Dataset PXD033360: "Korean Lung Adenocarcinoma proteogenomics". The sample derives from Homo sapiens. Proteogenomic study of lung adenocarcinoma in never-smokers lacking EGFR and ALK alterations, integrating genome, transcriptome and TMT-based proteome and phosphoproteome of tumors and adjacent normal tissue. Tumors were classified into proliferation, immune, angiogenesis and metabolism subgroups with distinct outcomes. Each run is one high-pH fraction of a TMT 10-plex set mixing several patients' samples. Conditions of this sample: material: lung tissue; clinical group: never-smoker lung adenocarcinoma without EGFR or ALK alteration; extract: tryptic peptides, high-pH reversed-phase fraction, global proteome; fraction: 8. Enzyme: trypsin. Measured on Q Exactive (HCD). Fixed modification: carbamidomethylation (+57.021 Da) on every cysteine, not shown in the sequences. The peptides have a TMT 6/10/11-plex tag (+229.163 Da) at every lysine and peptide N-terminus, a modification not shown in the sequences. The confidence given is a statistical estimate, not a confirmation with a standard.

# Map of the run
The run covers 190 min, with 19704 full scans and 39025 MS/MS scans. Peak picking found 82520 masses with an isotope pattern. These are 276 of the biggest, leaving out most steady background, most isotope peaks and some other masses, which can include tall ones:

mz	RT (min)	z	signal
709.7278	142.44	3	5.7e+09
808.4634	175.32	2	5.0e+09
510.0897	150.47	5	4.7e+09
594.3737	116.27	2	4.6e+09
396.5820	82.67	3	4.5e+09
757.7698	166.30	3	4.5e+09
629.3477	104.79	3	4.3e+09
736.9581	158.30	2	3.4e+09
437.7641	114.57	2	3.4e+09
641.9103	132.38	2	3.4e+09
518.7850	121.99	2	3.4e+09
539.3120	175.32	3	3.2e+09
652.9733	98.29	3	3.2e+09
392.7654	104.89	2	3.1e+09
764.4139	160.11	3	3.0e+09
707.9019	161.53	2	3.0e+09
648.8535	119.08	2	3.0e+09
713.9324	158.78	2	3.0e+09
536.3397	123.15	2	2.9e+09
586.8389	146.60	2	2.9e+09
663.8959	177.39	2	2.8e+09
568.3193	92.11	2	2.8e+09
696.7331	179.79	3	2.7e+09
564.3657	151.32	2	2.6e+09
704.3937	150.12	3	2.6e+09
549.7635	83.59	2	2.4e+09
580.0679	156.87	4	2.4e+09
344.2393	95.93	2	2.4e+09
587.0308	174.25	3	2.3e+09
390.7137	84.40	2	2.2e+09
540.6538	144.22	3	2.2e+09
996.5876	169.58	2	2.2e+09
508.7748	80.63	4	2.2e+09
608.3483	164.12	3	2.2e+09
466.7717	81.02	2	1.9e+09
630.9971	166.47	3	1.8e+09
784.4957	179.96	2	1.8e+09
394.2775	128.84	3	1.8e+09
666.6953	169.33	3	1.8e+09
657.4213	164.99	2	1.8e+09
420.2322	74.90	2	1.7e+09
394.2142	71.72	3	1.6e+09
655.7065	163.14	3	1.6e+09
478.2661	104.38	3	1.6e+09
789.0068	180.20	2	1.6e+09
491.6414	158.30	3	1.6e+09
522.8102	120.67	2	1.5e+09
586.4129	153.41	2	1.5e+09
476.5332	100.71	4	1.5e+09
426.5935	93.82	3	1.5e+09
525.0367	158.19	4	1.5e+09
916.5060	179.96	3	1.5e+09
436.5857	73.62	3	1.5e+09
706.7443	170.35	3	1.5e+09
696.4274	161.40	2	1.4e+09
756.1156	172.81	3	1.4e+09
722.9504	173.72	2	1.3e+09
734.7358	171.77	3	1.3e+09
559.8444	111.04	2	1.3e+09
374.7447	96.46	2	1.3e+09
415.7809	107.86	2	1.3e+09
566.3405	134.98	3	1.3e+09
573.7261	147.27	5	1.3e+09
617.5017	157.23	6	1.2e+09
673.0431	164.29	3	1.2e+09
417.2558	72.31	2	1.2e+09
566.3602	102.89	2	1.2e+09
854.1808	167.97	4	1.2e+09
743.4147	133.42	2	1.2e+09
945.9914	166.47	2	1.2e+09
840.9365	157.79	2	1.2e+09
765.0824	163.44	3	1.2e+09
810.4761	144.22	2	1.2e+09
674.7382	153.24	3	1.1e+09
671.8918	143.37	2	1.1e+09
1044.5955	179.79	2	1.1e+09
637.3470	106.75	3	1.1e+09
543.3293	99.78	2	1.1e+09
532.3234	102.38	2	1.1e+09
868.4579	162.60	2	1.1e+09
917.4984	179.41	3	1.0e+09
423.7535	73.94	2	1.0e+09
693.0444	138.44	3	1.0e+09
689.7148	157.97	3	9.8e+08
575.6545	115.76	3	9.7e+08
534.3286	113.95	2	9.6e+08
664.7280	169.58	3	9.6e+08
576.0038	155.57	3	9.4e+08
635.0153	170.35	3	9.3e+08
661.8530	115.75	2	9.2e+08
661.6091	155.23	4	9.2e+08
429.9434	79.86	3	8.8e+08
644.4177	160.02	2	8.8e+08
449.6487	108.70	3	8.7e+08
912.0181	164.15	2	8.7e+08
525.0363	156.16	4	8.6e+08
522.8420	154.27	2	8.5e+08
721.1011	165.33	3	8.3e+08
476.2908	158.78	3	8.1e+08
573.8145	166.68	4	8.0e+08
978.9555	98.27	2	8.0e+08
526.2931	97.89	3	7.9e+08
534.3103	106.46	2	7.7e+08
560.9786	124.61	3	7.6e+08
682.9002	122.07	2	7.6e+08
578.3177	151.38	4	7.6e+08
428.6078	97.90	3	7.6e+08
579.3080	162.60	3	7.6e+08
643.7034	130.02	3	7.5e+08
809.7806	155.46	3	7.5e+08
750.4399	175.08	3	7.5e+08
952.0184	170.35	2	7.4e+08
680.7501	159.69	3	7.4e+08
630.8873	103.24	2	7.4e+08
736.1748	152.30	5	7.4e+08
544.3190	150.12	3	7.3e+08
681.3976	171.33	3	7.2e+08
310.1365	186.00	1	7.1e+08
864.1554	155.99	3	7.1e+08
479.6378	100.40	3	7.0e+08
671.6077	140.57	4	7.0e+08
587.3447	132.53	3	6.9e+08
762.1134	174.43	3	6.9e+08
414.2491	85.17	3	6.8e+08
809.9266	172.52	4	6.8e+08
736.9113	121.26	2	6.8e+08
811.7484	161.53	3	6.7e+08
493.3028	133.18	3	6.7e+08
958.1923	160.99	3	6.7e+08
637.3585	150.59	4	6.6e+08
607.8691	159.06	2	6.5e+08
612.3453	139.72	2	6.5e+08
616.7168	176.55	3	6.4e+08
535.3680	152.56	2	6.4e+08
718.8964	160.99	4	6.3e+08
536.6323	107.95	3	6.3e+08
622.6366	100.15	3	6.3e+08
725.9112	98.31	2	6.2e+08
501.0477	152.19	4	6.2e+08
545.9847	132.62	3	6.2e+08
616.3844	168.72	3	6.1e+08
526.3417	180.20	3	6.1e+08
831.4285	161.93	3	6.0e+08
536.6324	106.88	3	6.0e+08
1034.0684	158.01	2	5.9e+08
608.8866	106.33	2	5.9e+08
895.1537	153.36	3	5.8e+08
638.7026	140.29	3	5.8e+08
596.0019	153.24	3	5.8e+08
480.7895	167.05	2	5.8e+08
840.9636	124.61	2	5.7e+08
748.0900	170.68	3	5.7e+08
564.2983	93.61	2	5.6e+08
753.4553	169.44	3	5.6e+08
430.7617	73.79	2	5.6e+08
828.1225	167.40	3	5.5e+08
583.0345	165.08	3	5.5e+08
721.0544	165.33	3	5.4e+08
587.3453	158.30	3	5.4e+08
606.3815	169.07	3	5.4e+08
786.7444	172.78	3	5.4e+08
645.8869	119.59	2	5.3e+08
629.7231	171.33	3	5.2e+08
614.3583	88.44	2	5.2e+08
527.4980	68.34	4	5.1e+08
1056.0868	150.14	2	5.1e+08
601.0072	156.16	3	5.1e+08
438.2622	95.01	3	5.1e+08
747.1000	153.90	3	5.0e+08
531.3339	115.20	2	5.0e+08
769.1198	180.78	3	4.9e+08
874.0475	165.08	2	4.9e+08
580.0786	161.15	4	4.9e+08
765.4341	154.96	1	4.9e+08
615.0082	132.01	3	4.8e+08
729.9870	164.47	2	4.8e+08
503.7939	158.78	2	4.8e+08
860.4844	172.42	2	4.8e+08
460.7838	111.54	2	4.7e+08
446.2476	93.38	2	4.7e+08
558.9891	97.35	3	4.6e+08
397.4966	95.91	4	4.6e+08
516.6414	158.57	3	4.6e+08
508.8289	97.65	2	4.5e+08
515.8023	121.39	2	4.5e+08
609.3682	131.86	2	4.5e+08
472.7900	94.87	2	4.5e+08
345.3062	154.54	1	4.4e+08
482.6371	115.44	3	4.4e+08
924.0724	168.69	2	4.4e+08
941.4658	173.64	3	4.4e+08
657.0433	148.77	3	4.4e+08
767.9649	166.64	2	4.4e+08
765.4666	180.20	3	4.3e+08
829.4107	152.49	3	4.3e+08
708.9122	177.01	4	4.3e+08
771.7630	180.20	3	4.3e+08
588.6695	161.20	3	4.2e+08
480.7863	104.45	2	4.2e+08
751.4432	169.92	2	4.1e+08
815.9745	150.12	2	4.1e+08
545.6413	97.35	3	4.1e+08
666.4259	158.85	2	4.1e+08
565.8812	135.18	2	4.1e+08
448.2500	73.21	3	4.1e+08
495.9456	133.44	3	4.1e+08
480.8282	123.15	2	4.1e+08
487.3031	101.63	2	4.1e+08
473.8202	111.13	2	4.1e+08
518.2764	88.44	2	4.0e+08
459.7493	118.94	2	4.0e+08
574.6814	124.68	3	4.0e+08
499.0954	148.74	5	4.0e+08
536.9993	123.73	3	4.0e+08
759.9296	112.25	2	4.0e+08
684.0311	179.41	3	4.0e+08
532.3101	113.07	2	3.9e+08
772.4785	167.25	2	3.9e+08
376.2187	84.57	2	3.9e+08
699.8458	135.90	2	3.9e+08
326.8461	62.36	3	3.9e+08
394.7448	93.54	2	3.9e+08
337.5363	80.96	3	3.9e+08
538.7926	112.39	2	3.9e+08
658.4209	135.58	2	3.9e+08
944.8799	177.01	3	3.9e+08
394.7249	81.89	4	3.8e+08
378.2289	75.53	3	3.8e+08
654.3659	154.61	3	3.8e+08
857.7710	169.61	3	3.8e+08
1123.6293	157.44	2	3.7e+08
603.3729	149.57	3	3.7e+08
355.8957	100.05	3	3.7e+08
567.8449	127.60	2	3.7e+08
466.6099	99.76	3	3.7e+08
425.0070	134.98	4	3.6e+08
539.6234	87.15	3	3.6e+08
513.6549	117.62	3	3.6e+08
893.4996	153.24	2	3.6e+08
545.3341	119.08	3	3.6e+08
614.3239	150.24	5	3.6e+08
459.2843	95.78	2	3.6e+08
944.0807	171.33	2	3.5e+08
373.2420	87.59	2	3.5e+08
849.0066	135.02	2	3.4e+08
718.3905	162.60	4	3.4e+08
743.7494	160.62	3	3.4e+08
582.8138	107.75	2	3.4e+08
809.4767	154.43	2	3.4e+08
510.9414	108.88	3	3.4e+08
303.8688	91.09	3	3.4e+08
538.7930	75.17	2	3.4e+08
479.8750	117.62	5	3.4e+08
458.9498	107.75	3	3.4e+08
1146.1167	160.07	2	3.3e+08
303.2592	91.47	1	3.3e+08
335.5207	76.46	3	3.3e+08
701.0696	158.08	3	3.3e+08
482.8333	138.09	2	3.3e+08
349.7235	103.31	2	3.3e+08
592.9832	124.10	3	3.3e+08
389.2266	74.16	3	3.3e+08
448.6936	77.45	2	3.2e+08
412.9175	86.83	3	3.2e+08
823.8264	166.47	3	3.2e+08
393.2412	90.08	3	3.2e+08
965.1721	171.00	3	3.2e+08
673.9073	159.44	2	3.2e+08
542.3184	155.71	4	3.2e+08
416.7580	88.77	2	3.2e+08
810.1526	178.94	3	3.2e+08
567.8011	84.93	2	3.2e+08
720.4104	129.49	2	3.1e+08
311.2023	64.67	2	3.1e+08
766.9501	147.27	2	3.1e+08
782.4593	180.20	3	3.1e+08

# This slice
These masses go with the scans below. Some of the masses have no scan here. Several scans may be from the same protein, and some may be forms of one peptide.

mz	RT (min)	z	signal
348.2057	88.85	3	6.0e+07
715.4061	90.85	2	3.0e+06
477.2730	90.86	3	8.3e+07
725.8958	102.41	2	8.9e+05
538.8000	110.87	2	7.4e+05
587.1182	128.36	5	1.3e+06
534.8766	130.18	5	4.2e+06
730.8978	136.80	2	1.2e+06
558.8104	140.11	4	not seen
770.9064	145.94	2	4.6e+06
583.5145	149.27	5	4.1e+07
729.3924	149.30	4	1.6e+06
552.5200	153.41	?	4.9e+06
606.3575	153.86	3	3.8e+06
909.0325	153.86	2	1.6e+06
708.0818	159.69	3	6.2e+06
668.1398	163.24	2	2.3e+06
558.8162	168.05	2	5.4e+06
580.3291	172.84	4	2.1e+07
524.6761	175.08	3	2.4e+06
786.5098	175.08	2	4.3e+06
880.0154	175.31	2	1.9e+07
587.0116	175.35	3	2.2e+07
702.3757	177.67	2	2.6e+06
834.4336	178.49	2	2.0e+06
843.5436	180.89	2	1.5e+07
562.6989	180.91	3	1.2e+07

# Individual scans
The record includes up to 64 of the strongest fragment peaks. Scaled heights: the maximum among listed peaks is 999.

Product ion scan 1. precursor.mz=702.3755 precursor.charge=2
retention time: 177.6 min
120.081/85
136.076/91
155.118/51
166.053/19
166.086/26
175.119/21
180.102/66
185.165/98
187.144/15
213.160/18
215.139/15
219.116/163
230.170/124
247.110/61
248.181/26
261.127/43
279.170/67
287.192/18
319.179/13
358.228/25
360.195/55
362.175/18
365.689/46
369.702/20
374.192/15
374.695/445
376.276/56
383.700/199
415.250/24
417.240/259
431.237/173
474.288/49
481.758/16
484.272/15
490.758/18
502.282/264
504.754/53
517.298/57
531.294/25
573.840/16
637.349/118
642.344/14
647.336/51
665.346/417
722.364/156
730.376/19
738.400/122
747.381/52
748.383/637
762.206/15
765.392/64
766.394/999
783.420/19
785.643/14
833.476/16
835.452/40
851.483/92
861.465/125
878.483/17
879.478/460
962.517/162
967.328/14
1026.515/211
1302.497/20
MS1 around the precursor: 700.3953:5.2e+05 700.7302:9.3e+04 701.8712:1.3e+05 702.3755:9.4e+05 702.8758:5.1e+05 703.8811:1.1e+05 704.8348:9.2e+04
Peak assignments: 166.086: y(1) +F; 279.170: y(2) +L; 287.192: b(1) +G; 358.228: b(2) +A; 415.250: b(3) +G; 502.282: b(4) +S; 665.346: b(5) +Y; 766.394: b(6) +T; 879.478: b(7) +I; 1026.515: b(8) +M(ox); 484.272: b(4)-H2O; 647.336: b(5)-H2O; 748.383: b(6)-H2O; 861.465: b(7)-H2O; 962.517: b(8)-CH4SO; 474.288: a(4); 637.349: a(5); 738.400: a(6); 851.483: a(7); 185.165: int. VL-CO; 187.144: int. TI-CO; 213.160: int. VL; 215.139: int. TI; 219.116: int. M(ox)V-CO; 247.110: int. M(ox)V; 261.127: int. IM(ox); 360.195: int. IM(ox)V; 362.175: int. TIM(ox); 120.081: imm. F; 136.076: imm. Y; 230.170: cleaved tag
Leading candidate: GAGSYTIM(ox)VLF
Match confidence: 99%
Protein: Filamin-A (FLNA, P21333)

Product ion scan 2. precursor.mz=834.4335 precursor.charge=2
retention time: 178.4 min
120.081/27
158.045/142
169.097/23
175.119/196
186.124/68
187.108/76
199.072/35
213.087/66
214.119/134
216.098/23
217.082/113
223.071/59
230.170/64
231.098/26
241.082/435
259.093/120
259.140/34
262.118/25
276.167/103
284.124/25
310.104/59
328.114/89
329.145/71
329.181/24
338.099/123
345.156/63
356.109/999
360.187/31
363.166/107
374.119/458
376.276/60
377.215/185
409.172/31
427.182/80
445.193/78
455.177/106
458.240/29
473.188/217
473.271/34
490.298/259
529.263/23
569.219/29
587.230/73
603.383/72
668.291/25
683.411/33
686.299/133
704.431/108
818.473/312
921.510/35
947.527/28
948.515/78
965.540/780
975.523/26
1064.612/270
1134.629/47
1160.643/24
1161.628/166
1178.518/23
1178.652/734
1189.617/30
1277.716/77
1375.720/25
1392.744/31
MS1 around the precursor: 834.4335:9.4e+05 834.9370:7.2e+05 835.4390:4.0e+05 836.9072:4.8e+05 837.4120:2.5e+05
Peak assignments: none made
Leading candidate: no reliable match

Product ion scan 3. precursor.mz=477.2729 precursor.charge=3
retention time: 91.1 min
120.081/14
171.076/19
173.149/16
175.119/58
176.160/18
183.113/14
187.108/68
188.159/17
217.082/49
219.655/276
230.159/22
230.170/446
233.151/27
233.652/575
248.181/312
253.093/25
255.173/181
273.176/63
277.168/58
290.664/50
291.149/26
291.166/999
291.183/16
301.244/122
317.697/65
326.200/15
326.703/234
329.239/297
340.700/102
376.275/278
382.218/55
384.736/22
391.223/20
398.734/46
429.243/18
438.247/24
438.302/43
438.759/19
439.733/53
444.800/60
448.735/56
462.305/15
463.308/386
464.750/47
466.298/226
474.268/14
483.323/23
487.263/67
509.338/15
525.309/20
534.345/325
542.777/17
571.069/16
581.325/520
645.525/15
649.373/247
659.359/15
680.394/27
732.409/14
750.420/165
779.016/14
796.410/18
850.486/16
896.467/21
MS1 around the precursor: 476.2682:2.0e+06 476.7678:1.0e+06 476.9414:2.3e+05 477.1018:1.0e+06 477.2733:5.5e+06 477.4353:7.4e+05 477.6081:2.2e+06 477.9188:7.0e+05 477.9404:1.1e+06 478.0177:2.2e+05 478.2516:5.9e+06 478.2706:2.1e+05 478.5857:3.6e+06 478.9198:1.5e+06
Peak assignments: 376.275: y(1) +K; 463.308: y(2) +S; 534.345: y(3) +A; 649.373: y(4) +D; 750.420: y(5) +T; 329.239: b(1) +V; 466.298: b(2) +H; 233.652: b(2)++; 581.325: b(3) +D; 291.166: b(3)++; 680.394: b(4) +V; 340.700: b(4)++; 391.223: b(5)++ +T; 896.467: b(6) +D; 448.735: b(6)++; 732.409: y(5)-H2O; 542.777: y(8)-NH3++; 382.218: b(5)-H2O++; 439.733: b(6)-H2O++; 301.244: a(1); 438.302: a(2); 217.082: int. TD; 253.093: int. HD; 230.170: cleaved tag
Leading candidate: VHDVTDASK
Match confidence: 99%
Protein: Filamin-A (FLNA, P21333)

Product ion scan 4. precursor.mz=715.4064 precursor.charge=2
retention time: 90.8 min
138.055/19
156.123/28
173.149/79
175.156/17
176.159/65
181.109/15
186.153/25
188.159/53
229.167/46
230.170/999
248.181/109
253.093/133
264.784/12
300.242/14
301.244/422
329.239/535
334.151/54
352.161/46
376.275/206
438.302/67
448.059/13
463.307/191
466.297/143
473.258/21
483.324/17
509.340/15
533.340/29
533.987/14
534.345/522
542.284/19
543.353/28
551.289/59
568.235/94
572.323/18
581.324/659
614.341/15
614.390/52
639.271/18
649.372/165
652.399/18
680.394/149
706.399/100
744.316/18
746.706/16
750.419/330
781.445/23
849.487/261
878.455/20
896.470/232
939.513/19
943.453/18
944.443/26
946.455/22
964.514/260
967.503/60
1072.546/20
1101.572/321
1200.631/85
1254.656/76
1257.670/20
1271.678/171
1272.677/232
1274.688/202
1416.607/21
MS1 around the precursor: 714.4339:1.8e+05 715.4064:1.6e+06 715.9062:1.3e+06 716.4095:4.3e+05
The same neutral mass as scan 3, in a different charge state and at about the same time. Shared peaks include scan 3's b(3), b(4), b(6), y(1), y(2), y(3), y(4) and y(5).
Peak assignments: 376.275: y(1) +K; 463.307: y(2) +S; 534.345: y(3) +A; 649.372: y(4) +D; 750.419: y(5) +T; 849.487: y(6) +V; 964.514: y(7) +D; 1101.572: y(8) +H; 551.289: y(8)++; 329.239: b(1) +V; 466.297: b(2) +H; 581.324: b(3) +D; 680.394: b(4) +V; 781.445: b(5) +T; 896.470: b(6) +D; 967.503: b(7) +A; 542.284: y(8)-H2O++; 878.455: b(6)-H2O; 301.244: a(1); 438.302: a(2); 652.399: a(4); 939.513: a(7); 706.399: p-H2O++; 253.093: int. HD; 352.161: int. HDV; 230.170: cleaved tag
Leading candidate: VHDVTDASK
Match confidence: 99%
Protein: Filamin-A (FLNA, P21333)

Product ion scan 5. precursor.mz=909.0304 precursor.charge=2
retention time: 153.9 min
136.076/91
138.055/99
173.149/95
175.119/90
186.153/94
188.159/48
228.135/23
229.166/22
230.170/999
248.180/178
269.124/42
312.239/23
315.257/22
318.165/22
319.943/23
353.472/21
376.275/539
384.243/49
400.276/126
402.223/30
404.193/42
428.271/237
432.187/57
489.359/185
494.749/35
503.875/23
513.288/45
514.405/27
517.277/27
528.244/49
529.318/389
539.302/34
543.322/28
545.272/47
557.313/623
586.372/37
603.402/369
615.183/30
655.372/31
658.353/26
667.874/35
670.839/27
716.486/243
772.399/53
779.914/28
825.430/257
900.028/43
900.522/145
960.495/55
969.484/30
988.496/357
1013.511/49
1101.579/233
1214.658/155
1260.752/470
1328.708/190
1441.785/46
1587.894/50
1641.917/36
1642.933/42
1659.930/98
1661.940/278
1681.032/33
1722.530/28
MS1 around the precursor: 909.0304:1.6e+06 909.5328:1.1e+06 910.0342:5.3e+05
Peak assignments: 376.275: y(1) +K; 489.359: y(2) +I; 603.402: y(3) +N; 716.486: y(4) +I; 1260.752: y(9); 428.271: b(2) +PT; 557.313: b(3) +E; 825.430: b(6) +PGN; 988.496: b(7) +Y; 1101.579: b(8) +I; 1214.658: b(9) +I; 1328.708: b(10) +N; 1441.785: b(11) +I; 586.372: y(3)-NH3; 539.302: b(3)-H2O; 400.276: a(2); 529.318: a(3); 960.495: a(7); 900.028: p-H2O++; 900.522: p-NH3++; 228.135: int. IN; 269.124: int. PGN; 432.187: int. PGNY; 545.272: int. PGNYI; 658.353: int. PGNYII; 136.076: imm. Y; 230.170: cleaved tag
Leading candidate: PTEPGNYIINIK
Match confidence: 99%
Protein: Filamin-A (FLNA, P21333)

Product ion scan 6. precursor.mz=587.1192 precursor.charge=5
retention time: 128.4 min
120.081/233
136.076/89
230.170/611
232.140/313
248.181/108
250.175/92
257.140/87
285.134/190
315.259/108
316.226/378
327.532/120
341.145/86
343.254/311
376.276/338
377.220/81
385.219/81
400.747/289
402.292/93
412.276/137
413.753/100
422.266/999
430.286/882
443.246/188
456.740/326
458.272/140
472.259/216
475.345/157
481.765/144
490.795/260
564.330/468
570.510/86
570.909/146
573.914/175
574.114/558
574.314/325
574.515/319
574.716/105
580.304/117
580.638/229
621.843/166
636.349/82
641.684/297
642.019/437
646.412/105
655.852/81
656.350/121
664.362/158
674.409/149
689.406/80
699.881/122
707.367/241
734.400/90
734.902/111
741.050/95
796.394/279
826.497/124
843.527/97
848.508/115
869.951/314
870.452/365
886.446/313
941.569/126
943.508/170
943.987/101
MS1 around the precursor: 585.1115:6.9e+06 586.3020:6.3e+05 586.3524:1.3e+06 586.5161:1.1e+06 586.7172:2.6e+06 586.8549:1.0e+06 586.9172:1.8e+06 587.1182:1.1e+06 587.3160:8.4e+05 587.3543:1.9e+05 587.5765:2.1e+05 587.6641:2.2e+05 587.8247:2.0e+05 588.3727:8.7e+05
Peak assignments: 376.276: y(1) +K; 475.345: y(2) +V; 316.226: y(3)++ +R; 843.527: y(5) +PD; 422.266: y(5)++; 490.795: y(6)++ +H; 327.532: y(6)+++; 564.330: y(7)++ +F; 621.843: y(8)++ +D; 734.400: y(10)++ +PQ; 641.684: y(14)+++; 343.254: b(1) +L; 430.286: b(2) +S; 674.409: b(4) +PF; 826.497: y(5)-NH3; 413.753: y(5)-NH3++; 412.276: b(2)-H2O; 943.508: b(7)-CH4SO; 315.259: a(1); 402.292: a(2); 646.412: a(4); 573.914: p-CH4SO^5; 341.145: int. PQD; 385.219: int. DIR; 120.081: imm. F; 230.170: cleaved tag; 574.114: p-CH4SO^5 iso1; 574.314: p-CH4SO^5 iso2; 574.515: p-CH4SO^5 iso3; 642.019: y(14)+++ iso1; 734.902: y(10)++ iso1
Leading candidate: LSPFM(ox)ADIRDAPQDFHPDRVK isolated at M+2
Match confidence: 85%
Protein: Filamin-A (FLNA, P21333)

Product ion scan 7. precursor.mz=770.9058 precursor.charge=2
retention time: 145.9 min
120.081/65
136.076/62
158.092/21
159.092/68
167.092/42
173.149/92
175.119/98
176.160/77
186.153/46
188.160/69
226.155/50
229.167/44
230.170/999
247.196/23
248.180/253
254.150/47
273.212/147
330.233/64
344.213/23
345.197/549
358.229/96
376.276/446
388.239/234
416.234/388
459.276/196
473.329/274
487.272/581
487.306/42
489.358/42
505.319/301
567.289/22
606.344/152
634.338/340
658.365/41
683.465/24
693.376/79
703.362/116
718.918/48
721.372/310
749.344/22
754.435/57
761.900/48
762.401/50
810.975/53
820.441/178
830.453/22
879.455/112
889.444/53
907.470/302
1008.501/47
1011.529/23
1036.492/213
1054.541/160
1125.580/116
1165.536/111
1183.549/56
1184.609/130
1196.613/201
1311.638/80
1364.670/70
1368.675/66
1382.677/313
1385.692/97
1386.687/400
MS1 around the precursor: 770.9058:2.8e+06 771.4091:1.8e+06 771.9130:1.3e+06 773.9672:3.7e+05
Peak assignments: 376.276: y(1) +K; 505.319: y(2) +E; 820.441: y(4) +WE; 907.470: y(5) +S; 1054.541: y(6) +F; 1125.580: y(7) +A; 1196.613: y(8) +A; 345.197: b(1) +D; 416.234: b(2) +A; 487.272: b(3) +A; 634.338: b(4) +F; 721.372: b(5) +S; 1036.492: b(7) +WE; 1165.536: b(8) +E; 487.306: y(2)-H2O; 703.362: b(5)-H2O; 889.444: b(6)-H2O; 388.239: a(2); 459.276: a(3); 606.344: a(4); 693.376: a(5); 1008.501: a(7); 761.900: p-H2O++; 120.081: imm. F; 159.092: imm. W; 230.170: cleaved tag; 762.401: p-H2O++ iso1
Leading candidate: DAAFSWEEK
Match confidence: 99%
Protein: Hemopexin (HPX, P02790)

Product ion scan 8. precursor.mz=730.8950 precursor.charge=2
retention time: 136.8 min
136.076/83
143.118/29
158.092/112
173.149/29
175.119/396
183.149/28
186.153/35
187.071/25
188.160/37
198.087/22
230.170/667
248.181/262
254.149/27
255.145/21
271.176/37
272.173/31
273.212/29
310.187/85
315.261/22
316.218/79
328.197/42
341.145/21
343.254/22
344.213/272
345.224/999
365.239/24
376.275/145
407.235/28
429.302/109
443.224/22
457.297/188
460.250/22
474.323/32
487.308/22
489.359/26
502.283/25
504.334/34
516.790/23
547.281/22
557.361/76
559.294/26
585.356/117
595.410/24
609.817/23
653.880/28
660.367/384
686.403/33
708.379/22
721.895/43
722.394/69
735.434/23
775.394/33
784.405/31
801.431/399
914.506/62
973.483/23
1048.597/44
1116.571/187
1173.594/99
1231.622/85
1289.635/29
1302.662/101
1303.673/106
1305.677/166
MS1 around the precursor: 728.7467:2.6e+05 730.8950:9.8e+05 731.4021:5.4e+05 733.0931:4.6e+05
Peak assignments: 175.119: y(1) +R; 345.224: y(3) +GL; 460.250: y(4) +D; 547.281: y(5) +S; 660.367: y(6) +L; 775.394: y(7) +D; 559.294: y(10)++ +LQT; 344.213: b(1) +N; 457.297: b(2) +L; 585.356: b(3) +Q; 686.403: b(4) +T; 801.431: b(5) +D; 914.506: b(6) +L; 1116.571: b(8) +SD; 1173.594: b(9) +G; 158.092: y(1)-NH3; 271.176: y(2)-NH3; 328.197: y(3)-NH3; 443.224: y(4)-NH3; 784.405: b(5)-NH3; 316.218: a(1); 429.302: a(2); 557.361: a(3); 721.895: p-H2O++; 230.170: cleaved tag; 722.394: p-H2O++ iso1
Leading candidate: NLQTDLSDGLR
Match confidence: 90%
Protein: Filamin-A (FLNA, P21333) (or a close relative)

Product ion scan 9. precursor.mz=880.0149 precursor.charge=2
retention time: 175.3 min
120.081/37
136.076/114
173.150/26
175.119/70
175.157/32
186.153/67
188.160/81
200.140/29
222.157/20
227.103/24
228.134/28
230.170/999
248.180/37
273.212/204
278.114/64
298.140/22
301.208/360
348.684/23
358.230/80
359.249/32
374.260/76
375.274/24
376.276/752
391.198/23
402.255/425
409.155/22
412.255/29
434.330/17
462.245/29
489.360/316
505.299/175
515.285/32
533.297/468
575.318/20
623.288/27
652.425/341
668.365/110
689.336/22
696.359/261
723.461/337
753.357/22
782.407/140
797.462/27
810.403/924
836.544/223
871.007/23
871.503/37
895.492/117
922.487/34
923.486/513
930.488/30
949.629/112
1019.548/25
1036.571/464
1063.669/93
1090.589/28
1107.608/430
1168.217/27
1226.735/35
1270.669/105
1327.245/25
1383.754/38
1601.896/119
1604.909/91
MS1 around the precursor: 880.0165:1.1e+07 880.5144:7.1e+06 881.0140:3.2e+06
Peak assignments: 376.276: y(1) +K; 489.360: y(2) +I; 652.425: y(3) +Y; 723.461: y(4) +A; 836.544: y(5) +L; 949.629: y(6) +L; 1063.669: y(7) +N; 1226.735: y(8) +Y; 301.208: b(1) +A; 402.255: b(2) +T; 533.297: b(3) +M; 696.359: b(4) +Y; 810.403: b(5) +N; 923.486: b(6) +L; 1036.571: b(7) +L; 1107.608: b(8) +A; 1270.669: b(9) +Y; 1383.754: b(10) +I; 359.249: y(1)-NH3; 515.285: b(3)-H2O; 1019.548: b(7)-NH3; 1090.589: b(8)-NH3; 273.212: a(1); 374.260: a(2); 505.299: a(3); 668.365: a(4); 782.407: a(5); 895.492: a(6); 871.007: p-H2O++; 871.503: p-NH3++; 200.140: int. NL-CO; 228.134: int. NL; 278.114: int. YN; 391.198: int. YNL; 409.155: int. MYN; 412.255: int. NLLA; 136.076: imm. Y; 230.170: cleaved tag
Leading candidate: ATMYNLLAYIK
Match confidence: 99%
Protein: Interferon-induced protein with tetratricopeptide repeats 3 (IFIT3, O14879)

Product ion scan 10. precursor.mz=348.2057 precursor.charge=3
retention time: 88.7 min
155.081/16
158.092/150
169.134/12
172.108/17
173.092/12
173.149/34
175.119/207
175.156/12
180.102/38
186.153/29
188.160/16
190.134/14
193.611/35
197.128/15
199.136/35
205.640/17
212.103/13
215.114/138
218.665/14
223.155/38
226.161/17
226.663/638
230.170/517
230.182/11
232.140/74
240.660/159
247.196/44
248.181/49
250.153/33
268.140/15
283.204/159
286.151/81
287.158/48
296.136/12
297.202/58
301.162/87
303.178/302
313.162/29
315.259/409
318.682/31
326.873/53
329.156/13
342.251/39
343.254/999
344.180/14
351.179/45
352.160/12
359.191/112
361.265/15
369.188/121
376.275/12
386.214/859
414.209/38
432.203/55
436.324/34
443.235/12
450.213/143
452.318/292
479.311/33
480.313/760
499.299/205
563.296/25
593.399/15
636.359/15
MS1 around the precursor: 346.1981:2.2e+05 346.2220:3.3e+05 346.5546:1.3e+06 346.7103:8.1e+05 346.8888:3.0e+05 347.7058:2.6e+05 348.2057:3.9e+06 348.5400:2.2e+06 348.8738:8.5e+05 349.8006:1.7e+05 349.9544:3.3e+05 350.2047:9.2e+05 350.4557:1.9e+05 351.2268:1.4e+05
Peak assignments: 175.119: y(1) +R; 232.140: y(2) +G; 303.178: y(3) +A; 450.213: y(4) +M(ox); 563.296: y(5) +I; 343.254: b(1) +L; 480.313: b(2) +H; 240.660: b(2)++; 593.399: b(3) +I; 297.202: b(3)++; 158.092: y(1)-NH3; 215.114: y(2)-NH3; 286.151: y(3)-NH3; 386.214: y(4)-CH4SO; 432.203: y(4)-H2O; 499.299: y(5)-CH4SO; 636.359: y(6)-CH4SO; 315.259: a(1); 452.318: a(2); 326.873: p-CH4SO+++; 230.170: cleaved tag
Leading candidate: LHIM(ox)AGR
Match confidence: 75%
Runners-up: IHLM(ox)AGR 25%
These differ only by I and L, which have the same mass.
Protein: Hemopexin (HPX, P02790) (or a close relative)

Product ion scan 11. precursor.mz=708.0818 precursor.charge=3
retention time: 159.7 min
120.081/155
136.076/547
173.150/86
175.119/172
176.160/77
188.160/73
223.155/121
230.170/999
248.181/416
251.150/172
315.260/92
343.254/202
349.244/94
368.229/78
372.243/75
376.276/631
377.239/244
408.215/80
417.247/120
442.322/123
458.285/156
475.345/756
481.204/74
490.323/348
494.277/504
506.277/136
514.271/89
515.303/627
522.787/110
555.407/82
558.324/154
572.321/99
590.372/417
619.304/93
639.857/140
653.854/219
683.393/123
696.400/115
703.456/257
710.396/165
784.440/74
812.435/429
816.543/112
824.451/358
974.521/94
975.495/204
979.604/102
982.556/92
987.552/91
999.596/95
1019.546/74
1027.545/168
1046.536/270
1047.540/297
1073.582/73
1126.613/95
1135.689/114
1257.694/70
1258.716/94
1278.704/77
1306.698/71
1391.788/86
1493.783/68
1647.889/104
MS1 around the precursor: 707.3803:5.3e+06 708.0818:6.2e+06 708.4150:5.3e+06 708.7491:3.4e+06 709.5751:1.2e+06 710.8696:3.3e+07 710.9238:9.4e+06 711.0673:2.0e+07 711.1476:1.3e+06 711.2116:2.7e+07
Peak assignments: 376.276: y(1) +K; 475.345: y(2) +V; 590.372: y(3) +D; 703.456: y(4) +I; 816.543: y(5) +L; 979.604: y(6) +Y; 1135.689: y(8) +GV; 377.239: b(1) +F; 490.323: b(2) +I; 372.243: b(4)++ +PR; 987.552: b(6) +EN(deam); 494.277: b(6)++; 522.787: b(7)++ +G; 572.321: b(8)++ +V; 1306.698: b(9) +Y; 653.854: b(9)++; 710.396: b(10)++ +L; 1647.889: b(12) +ID; 824.451: b(12)++; 1027.545: b(7)-NH3; 514.271: b(7)-NH3++; 1126.613: b(8)-NH3; 349.244: a(1); 1278.704: a(9); 120.081: imm. F; 136.076: imm. Y; 230.170: cleaved tag
Leading candidate: FIPREN(deam)GVYLIDVK
Match confidence: 95%
Protein: Filamin-A (FLNA, P21333)

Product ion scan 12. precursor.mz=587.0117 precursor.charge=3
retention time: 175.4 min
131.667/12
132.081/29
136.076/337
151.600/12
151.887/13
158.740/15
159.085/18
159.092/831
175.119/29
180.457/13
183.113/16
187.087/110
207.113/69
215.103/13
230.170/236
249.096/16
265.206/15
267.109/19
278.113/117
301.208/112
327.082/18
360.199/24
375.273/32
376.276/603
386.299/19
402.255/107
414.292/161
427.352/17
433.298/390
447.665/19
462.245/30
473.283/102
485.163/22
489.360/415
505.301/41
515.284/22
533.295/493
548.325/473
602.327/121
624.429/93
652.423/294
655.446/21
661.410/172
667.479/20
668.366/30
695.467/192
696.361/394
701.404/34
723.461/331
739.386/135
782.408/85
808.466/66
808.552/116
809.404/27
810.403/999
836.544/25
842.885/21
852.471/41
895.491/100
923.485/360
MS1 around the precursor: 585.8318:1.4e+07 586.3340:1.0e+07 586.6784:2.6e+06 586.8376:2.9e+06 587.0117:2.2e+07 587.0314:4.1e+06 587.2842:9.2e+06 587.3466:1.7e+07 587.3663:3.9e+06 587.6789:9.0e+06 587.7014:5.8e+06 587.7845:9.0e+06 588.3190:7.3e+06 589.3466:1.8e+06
The same neutral mass as scan 9, in a different charge state and at about the same time. The peaks in common include scan 9's b(4), b(5), b(6), y(1), y(2), y(3), y(4) and y(5).
Peak assignments: 376.276: y(1) +K; 489.360: y(2) +I; 652.423: y(3) +Y; 723.461: y(4) +A; 836.544: y(5) +L; 301.208: b(1) +A; 402.255: b(2) +T; 533.295: b(3) +M; 696.361: b(4) +Y; 810.403: b(5) +N; 923.485: b(6) +L; 515.284: b(3)-H2O; 505.301: a(3); 668.366: a(4); 782.408: a(5); 895.491: a(6); 278.113: int. YN; 136.076: imm. Y; 230.170: cleaved tag
Leading candidate: ATMYNLLAYIK
Match confidence: 99%
Protein: Interferon-induced protein with tetratricopeptide repeats 3 (IFIT3, O14879)
Looks chimeric with: ALPLALVLHELGAGR (3+, m/z 587.03): 175.119: y(1); 360.199: y(4); 414.292: b(2); 473.283: y(5); 602.327: y(6); 624.429: b(4); 695.467: b(5); 739.386: y(7); 808.552: b(6); 852.471: y(8)

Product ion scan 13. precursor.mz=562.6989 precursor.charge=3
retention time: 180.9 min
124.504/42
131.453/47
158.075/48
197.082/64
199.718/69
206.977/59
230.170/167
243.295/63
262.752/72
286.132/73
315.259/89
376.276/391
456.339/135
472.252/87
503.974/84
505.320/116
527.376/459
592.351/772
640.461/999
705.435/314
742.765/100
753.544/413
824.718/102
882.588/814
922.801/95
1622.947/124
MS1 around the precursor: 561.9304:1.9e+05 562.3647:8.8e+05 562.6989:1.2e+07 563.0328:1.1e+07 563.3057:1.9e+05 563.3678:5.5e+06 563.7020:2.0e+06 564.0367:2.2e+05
Peak assignments: 376.276: y(1) +K; 505.320: y(2) +Q(deam); 592.351: y(3) +S; 705.435: y(4) +L; 456.339: b(2) +LI; 527.376: b(3) +A; 640.461: b(4) +L; 753.544: b(5) +L; 882.588: b(6) +E; 315.259: a(1); 230.170: cleaved tag
Leading candidate: LIALLEVLSQ(deam)K
Match confidence: 99%
Protein: Filamin-A (FLNA, P21333) (or a close relative)

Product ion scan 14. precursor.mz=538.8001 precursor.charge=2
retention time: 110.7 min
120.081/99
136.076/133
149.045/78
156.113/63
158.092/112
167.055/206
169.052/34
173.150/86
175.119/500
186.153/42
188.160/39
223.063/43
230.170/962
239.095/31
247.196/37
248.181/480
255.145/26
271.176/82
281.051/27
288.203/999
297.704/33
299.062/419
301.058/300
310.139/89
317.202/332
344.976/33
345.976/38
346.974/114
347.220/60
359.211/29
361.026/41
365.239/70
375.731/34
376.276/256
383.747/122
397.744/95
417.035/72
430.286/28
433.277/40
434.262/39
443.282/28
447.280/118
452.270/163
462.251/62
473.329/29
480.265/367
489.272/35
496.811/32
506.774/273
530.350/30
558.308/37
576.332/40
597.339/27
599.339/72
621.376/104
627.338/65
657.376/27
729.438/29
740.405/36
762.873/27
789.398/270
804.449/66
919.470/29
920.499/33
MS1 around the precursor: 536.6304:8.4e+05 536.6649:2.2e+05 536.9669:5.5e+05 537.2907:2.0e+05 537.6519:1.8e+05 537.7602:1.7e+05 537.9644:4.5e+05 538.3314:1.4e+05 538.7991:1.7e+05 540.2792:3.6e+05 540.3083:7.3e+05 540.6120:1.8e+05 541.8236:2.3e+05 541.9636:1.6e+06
Peak assignments: none made
Leading candidate: unidentified

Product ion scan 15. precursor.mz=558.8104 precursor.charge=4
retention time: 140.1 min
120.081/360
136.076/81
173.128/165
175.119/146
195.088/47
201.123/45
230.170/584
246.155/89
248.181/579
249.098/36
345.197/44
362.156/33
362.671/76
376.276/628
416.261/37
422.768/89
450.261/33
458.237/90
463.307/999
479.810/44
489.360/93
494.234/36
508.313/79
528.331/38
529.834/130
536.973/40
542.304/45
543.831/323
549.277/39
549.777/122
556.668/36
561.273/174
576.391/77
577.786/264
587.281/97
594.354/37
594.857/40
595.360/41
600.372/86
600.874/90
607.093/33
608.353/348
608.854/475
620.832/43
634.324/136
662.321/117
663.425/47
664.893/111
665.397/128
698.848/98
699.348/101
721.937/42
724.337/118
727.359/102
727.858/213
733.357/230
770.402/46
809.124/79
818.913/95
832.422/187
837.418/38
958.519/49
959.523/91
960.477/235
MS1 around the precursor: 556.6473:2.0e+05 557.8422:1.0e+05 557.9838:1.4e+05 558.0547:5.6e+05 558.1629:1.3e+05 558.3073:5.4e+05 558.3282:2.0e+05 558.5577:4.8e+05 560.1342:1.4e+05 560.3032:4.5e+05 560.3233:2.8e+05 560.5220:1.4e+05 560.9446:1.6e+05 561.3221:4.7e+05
Peak assignments: 376.276: y(1) +K; 463.307: y(2) +S; 576.391: y(3) +I; 663.425: y(4) +S; 561.273: b(3) +SED; 662.321: b(4) +T; 733.357: b(5) +A; 832.422: b(6) +V; 960.477: b(7) +Q; 549.277: b(8)++ +H; 577.786: b(9)++ +G; 634.324: b(10)++ +L; 698.848: b(11)++ +E; 727.359: b(12)++ +G; 818.913: b(14)-NH3++; 230.170: cleaved tag; 549.777: b(8)++ iso1; 699.348: b(11)++ iso1; 727.858: b(12)++ iso1
Leading candidate: SEDTAVQHGLEGLSISK isolated at M+3
Match confidence: 99%
Protein: Interferon-induced protein with tetratricopeptide repeats 3 (IFIT3, O14879)

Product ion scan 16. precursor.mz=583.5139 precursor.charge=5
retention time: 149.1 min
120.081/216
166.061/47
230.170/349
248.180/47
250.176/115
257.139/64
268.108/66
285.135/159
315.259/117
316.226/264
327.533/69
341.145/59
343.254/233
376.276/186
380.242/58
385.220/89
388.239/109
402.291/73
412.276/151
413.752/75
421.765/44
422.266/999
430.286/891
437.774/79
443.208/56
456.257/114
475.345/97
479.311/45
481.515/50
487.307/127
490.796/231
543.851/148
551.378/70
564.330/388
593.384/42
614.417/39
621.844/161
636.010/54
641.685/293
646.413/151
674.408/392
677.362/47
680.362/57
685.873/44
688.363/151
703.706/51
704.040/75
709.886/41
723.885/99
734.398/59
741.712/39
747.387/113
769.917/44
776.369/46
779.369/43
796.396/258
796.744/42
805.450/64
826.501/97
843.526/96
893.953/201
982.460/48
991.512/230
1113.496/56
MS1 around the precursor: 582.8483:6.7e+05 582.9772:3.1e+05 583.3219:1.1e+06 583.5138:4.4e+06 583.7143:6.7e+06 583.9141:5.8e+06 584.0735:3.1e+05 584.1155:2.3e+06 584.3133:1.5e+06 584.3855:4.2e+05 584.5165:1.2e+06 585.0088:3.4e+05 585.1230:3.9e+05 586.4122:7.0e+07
Peak assignments: 376.276: y(1) +K; 475.345: y(2) +V; 316.226: y(3)++ +R; 843.526: y(5) +PD; 422.266: y(5)++; 490.796: y(6)++ +H; 327.533: y(6)+++; 564.330: y(7)++ +F; 621.844: y(8)++ +D; 685.873: y(9)++ +Q; 734.398: y(10)++ +P; 769.917: y(11)++ +A; 641.685: y(14)+++ +IRD; 703.706: y(16)+++ +AD; 747.387: y(17)+++ +M; 343.254: b(1) +L; 430.286: b(2) +S; 674.408: b(4) +PF; 805.450: b(5) +M; 991.512: b(7) +AD; 688.363: b(10)++ +IRD; 723.885: b(11)++ +A; 893.953: b(14)++ +PQD; 614.417: y(3)-NH3; 826.501: y(5)-NH3; 413.752: y(5)-NH3++; 677.362: y(9)-NH3++; 412.276: b(2)-H2O; 315.259: a(1); 402.291: a(2); 646.413: a(4); 257.139: int. FH-CO; 285.135: int. FH; 341.145: int. PQD; 385.220: int. DIR; 456.257: int. ADIR; 120.081: imm. F; 230.170: cleaved tag; 704.040: y(16)+++ iso1
Leading candidate: LSPFMADIRDAPQDFHPDRVK
Match confidence: 99%
Protein: Filamin-A (FLNA, P21333)

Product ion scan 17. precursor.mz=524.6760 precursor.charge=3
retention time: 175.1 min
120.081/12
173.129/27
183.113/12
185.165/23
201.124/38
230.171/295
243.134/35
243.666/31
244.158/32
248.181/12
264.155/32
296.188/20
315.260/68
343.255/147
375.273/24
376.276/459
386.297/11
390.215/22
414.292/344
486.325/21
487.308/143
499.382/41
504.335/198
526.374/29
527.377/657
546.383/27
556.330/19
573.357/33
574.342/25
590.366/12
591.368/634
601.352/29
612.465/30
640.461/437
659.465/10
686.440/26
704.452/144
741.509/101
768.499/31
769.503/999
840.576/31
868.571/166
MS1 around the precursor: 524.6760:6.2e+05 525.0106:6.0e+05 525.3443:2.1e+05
Peak assignments: 376.276: y(1) +K; 504.335: y(2) +Q; 591.368: y(3) +S; 296.188: y(3)++; 704.452: y(4) +L; 343.255: b(1) +I; 414.292: b(2) +A; 527.377: b(3) +L; 640.461: b(4) +L; 769.503: b(5) +E; 868.571: b(6) +V; 486.325: y(2)-H2O; 487.308: y(2)-NH3; 244.158: y(2)-NH3++; 573.357: y(3)-H2O; 574.342: y(3)-NH3; 686.440: y(4)-H2O; 315.260: a(1); 386.297: a(2); 499.382: a(3); 612.465: a(4); 741.509: a(5); 840.576: a(6); 173.129: int. LS-CO; 183.113: int. LS-H2O; 201.124: int. LS; 243.134: int. LE; 230.171: cleaved tag
Leading candidate: IALLEVLSQK
Match confidence: 99%
Protein: Filamin-A (FLNA, P21333) (or a close relative)

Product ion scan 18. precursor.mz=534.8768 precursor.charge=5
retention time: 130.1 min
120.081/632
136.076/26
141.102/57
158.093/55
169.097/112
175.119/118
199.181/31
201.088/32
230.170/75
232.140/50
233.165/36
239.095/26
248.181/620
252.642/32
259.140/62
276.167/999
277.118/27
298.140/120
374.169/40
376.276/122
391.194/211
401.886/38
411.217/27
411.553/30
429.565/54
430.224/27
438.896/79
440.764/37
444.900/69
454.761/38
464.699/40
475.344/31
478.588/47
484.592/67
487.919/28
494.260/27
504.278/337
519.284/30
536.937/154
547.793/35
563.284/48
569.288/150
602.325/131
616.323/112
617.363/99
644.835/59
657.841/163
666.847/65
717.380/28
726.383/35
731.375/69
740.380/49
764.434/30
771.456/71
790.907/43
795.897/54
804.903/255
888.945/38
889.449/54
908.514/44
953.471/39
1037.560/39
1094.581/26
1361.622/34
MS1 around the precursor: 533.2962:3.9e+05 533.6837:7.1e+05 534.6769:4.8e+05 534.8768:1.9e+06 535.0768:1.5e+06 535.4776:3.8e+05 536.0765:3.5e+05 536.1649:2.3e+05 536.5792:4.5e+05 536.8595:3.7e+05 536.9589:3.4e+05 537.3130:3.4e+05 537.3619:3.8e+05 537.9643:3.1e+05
Peak assignments: 175.119: y(1) +R; 276.167: y(2) +T; 391.194: y(3) +D; 504.278: y(4) +I; 252.642: y(4)++; 617.363: y(5) +I; 764.434: y(6) +F; 771.456: b(6); 908.514: b(7) +H; 454.761: b(7)++; 1037.560: b(8) +E; 519.284: b(8)++; 1094.581: b(9) +G; 547.793: b(9)++; 616.323: b(10)++ +H; 411.217: b(10)+++; 666.847: b(11)++ +T; 444.900: b(11)+++; 740.380: b(12)++ +F; 804.903: b(13)++ +E; 536.937: b(13)+++; 569.288: b(14)+++ +P; 888.945: b(15)++ +A; 953.471: b(16)++ +E; 158.093: y(1)-NH3; 259.140: y(2)-NH3; 374.169: y(3)-NH3; 657.841: b(11)-H2O++; 731.375: b(12)-H2O++; 795.897: b(13)-H2O++; 141.102: int. PA-CO; 169.097: int. PA; 201.088: int. AE; 277.118: int. FE; 298.140: int. EPA; 120.081: imm. F; 230.170: cleaved tag; 411.553: b(10)+++ iso1; 889.449: b(15)++ iso1
Leading candidate: VSGQGLHEGHTFEPAEFIIDTR isolated at M+1
Match confidence: 99%
Protein: Filamin-A (FLNA, P21333)

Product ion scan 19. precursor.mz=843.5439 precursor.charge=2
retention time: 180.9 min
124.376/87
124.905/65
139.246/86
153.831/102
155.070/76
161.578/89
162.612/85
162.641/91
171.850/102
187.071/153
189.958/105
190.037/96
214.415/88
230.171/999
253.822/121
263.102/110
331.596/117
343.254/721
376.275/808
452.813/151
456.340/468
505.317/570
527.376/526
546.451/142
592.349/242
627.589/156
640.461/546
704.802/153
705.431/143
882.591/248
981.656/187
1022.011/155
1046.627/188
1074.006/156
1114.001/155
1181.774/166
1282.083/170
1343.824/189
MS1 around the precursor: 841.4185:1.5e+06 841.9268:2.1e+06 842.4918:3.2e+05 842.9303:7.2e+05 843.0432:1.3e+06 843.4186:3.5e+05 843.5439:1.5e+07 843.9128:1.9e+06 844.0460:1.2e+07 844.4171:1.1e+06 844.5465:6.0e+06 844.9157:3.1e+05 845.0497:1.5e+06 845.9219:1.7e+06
Same neutral mass as scan 13, at another charge and at about the same time. Shared peaks include scan 13's b(2), b(3), b(4), b(6), y(1), y(2), y(3) and y(4).
Peak assignments: 376.275: y(1) +K; 505.317: y(2) +Q(deam); 592.349: y(3) +S; 705.431: y(4) +L; 1046.627: y(7) +LEV; 1343.824: y(10) +IAL; 343.254: b(1) +L; 456.340: b(2) +I; 527.376: b(3) +A; 640.461: b(4) +L; 882.591: b(6) +LE; 981.656: b(7) +V; 1181.774: b(9) +LS; 230.171: cleaved tag
Leading candidate: LIALLEVLSQ(deam)K
Match confidence: 99%
Protein: Filamin-A (FLNA, P21333) (or a close relative)

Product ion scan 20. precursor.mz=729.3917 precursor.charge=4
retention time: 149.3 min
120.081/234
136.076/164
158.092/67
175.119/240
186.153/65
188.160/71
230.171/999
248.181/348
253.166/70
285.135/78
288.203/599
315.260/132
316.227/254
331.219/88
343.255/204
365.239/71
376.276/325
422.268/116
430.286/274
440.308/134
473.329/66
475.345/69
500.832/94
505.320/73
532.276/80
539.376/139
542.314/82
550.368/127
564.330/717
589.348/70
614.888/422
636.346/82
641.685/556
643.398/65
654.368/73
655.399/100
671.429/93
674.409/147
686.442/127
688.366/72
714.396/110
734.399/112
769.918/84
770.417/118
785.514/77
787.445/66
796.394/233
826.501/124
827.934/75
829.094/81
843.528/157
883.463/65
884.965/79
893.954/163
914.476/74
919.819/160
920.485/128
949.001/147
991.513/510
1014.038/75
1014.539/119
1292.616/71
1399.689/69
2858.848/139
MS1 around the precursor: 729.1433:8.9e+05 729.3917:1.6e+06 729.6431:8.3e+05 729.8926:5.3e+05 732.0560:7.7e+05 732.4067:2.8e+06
Peak assignments: 376.276: y(1) +K; 475.345: y(2) +V; 316.227: y(3)++ +R; 843.528: y(5) +PD; 422.268: y(5)++; 564.330: y(7)++ +FH; 734.399: y(10)++ +PQD; 769.918: y(11)++ +A; 641.685: y(14)+++ +IRD; 343.255: b(1) +L; 430.286: b(2) +S; 674.409: b(4) +PF; 991.513: b(7) +MAD; 688.366: b(10)++ +IRD; 893.954: b(14)++; 826.501: y(5)-NH3; 787.445: b(5)-H2O; 827.934: b(13)-NH3++; 315.260: a(1); 285.135: int. FH; 120.081: imm. F; 230.171: cleaved tag; 770.417: y(11)++ iso1
Leading candidate: LSPFMADIRDAPQDFHPDRVK isolated at M+1
Match confidence: 99%
Protein: Filamin-A (FLNA, P21333)

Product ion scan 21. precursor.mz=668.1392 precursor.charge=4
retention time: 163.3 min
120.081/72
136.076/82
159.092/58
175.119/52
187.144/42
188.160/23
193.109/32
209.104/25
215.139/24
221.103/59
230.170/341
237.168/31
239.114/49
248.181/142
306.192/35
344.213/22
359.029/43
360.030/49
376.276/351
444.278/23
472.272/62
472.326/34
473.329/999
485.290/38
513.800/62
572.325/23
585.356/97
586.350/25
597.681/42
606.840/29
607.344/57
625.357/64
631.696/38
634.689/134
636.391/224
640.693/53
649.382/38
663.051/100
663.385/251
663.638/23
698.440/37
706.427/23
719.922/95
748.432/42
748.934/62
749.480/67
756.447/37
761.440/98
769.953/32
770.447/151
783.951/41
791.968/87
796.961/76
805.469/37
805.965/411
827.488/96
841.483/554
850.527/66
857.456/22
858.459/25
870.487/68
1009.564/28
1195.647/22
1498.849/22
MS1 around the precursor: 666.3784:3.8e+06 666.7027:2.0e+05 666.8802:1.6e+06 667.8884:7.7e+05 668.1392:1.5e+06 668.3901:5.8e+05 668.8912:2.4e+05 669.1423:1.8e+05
Peak assignments: 376.276: y(1) +K; 473.329: y(2) +P; 237.168: y(2)++; 636.391: y(3) +Y; 749.480: y(4) +L; 850.527: y(5) +T; 344.213: b(2) +GG; 472.272: b(4) +GA; 585.356: b(5) +L; 698.440: b(6) +L; 870.487: b(8) +GD; 513.800: b(9)++ +R; 606.840: b(10)++ +W; 663.385: b(11)++ +I; 719.922: b(12)++ +L; 770.447: b(13)++ +T; 805.965: b(14)++ +A; 841.483: b(15)++ +A; 640.693: b(17)+++ +HT; 485.290: y(6)-H2O++; 607.344: y(9)-NH3++; 1009.564: b(9)-NH3; 1195.647: b(10)-NH3; 761.440: b(13)-H2O++; 796.961: b(14)-H2O++; 444.278: a(4); 663.638: p-NH3++++; 187.144: int. LT-CO; 209.104: int. AH; 215.139: int. LT; 221.103: int. HT-H2O; 239.114: int. HT; 136.076: imm. Y; 159.092: imm. W; 230.170: cleaved tag
Leading candidate: GGGALLGDRWILTAAHTLYPK isolated at M+1
Match confidence: 85%
Runners-up: GGGALLGDRWILTAAHTIYPK isolated at M+1 10%
These differ only by I and L, which have the same mass.
Protein: Complement C1r subcomponent (C1R, P00736) (or a close relative)

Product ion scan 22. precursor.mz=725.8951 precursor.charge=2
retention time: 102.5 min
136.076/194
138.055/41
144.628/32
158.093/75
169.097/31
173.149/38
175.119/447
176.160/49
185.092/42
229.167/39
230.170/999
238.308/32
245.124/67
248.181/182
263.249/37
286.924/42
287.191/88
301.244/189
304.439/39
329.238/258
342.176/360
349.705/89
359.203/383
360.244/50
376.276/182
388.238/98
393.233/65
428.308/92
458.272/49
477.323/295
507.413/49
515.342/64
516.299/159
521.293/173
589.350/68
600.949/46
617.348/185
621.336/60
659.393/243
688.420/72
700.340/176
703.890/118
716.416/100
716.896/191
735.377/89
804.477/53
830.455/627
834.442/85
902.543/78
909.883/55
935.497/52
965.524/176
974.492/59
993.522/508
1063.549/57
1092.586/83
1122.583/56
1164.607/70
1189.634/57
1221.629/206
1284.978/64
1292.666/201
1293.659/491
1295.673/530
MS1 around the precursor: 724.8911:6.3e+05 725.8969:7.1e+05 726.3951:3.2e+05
Peak assignments: 175.119: y(1) +R; 359.203: y(3) +PS; 458.272: y(4) +V; 621.336: y(5) +Y; 735.377: y(6) +N; 834.442: y(7) +V; 935.497: y(8) +T; 1063.549: y(9) +Q; 1164.607: y(10) +T; 287.191: b(1) +G; 388.238: b(2) +T; 516.299: b(3) +Q; 617.348: b(4) +T; 716.416: b(5) +V; 830.455: b(6) +N; 993.522: b(7) +Y; 1092.586: b(8) +V; 1189.634: b(9) +P; 158.093: y(1)-NH3; 245.124: y(2)-NH3; 342.176: y(3)-NH3; 360.244: a(2); 589.350: a(4); 688.420: a(5); 965.524: a(7); 716.896: p-H2O++; 185.092: int. PS; 136.076: imm. Y; 230.170: cleaved tag
Leading candidate: GTQTVNYVPSR
Match confidence: 99%
Protein: Filamin-A (FLNA, P21333)

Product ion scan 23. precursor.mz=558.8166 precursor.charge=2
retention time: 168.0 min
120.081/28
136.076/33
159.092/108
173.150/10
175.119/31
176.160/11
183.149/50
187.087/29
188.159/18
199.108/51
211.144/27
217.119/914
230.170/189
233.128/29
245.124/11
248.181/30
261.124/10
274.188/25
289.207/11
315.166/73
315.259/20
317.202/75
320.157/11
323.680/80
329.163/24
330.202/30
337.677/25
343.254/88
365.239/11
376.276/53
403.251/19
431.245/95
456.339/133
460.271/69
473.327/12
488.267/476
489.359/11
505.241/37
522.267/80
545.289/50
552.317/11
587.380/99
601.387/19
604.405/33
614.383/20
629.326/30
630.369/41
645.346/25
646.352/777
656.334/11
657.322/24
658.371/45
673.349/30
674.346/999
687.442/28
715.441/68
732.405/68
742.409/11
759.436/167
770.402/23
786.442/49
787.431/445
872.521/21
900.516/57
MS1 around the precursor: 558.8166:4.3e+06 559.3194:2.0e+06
Peak assignments: 217.119: y(2) +PT; 330.202: y(3) +L; 317.202: b(1) +S; 431.245: b(2) +N; 488.267: b(3) +G; 674.346: b(4) +W; 787.431: b(5) +I; 900.516: b(6) +L; 199.108: y(2)-H2O; 656.334: b(4)-H2O; 657.322: b(4)-NH3; 770.402: b(5)-NH3; 289.207: a(1); 403.251: a(2); 460.271: a(3); 646.352: a(4); 759.436: a(5); 872.521: a(6); 183.149: int. LP-CO; 211.144: int. LP; 159.092: imm. W; 230.170: cleaved tag
Leading candidate: SNGWILPT
Match confidence: 99%
Protein: Aflatoxin B1 aldehyde reductase member 2 (AKR7A2, O43488) (or a close relative)

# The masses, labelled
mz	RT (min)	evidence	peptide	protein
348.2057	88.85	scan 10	LHIM(ox)AGR (I or L uncertain)	HPX (or a close relative)
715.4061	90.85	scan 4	VHDVTDASK	FLNA
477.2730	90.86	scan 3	VHDVTDASK	FLNA
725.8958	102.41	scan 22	GTQTVNYVPSR	FLNA
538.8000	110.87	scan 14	unknown	-
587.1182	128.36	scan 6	LSPFM(ox)ADIRDAPQDFHPDRVK isolated at M+2	FLNA
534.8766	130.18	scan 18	VSGQGLHEGHTFEPAEFIIDTR isolated at M+1	FLNA
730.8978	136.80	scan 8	NLQTDLSDGLR	FLNA (or a close relative)
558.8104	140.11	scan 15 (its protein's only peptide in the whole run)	SEDTAVQHGLEGLSISK isolated at M+3	IFIT3 (rests on one peptide)
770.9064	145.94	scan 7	DAAFSWEEK	HPX
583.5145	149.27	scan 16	LSPFMADIRDAPQDFHPDRVK	FLNA
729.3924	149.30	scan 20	LSPFMADIRDAPQDFHPDRVK isolated at M+1	FLNA
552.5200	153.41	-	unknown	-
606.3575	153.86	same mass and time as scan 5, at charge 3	PTEPGNYIINIK	FLNA
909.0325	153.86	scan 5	PTEPGNYIINIK	FLNA
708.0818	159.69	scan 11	FIPREN(deam)GVYLIDVK	FLNA
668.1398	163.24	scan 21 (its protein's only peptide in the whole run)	GGGALLGDRWILTAAHTLYPK isolated at M+1	C1R (or a close relative) (rests on one peptide)
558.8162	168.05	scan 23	SNGWILPT	AKR7A2 (or a close relative)
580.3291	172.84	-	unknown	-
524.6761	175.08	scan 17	IALLEVLSQK	FLNA (or a close relative)
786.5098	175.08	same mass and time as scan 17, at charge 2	IALLEVLSQK	FLNA (or a close relative)
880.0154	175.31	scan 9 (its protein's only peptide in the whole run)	ATMYNLLAYIK	IFIT3 (rests on one peptide)
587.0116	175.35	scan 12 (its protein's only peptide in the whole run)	ATMYNLLAYIK	IFIT3 (rests on one peptide)
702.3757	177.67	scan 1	GAGSYTIM(ox)VLF	FLNA
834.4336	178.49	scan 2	unknown	-
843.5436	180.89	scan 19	LIALLEVLSQ(deam)K	FLNA (or a close relative)
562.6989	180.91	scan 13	LIALLEVLSQ(deam)K	FLNA (or a close relative)

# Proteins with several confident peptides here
- Scans 1, 3, 4, 5, 6, 8, 11, 13, 16, 17, 18, 19, 20 and 22: 10 peptides of Filamin-A (FLNA, P21333). These scans cover residues 66-87, 656-676, 842-852, 1442-1450, 1505-1515, 2052-2073, 2108-2119 and 2392-2405 of its 2647 residues. 3 of the peptides could also come from a close relative.
- Scans 7 and 10: 2 peptides of Hemopexin (HPX, P02790). These scans cover residues 309-317 and 372-378 of its 462 residues. 1 of the peptides could also come from a close relative.
- Scans 9, 12 and 15: 2 peptides of Interferon-induced protein with tetratricopeptide repeats 3 (IFIT3, O14879). These scans cover residues 51-61 and 374-390 of its 490 residues.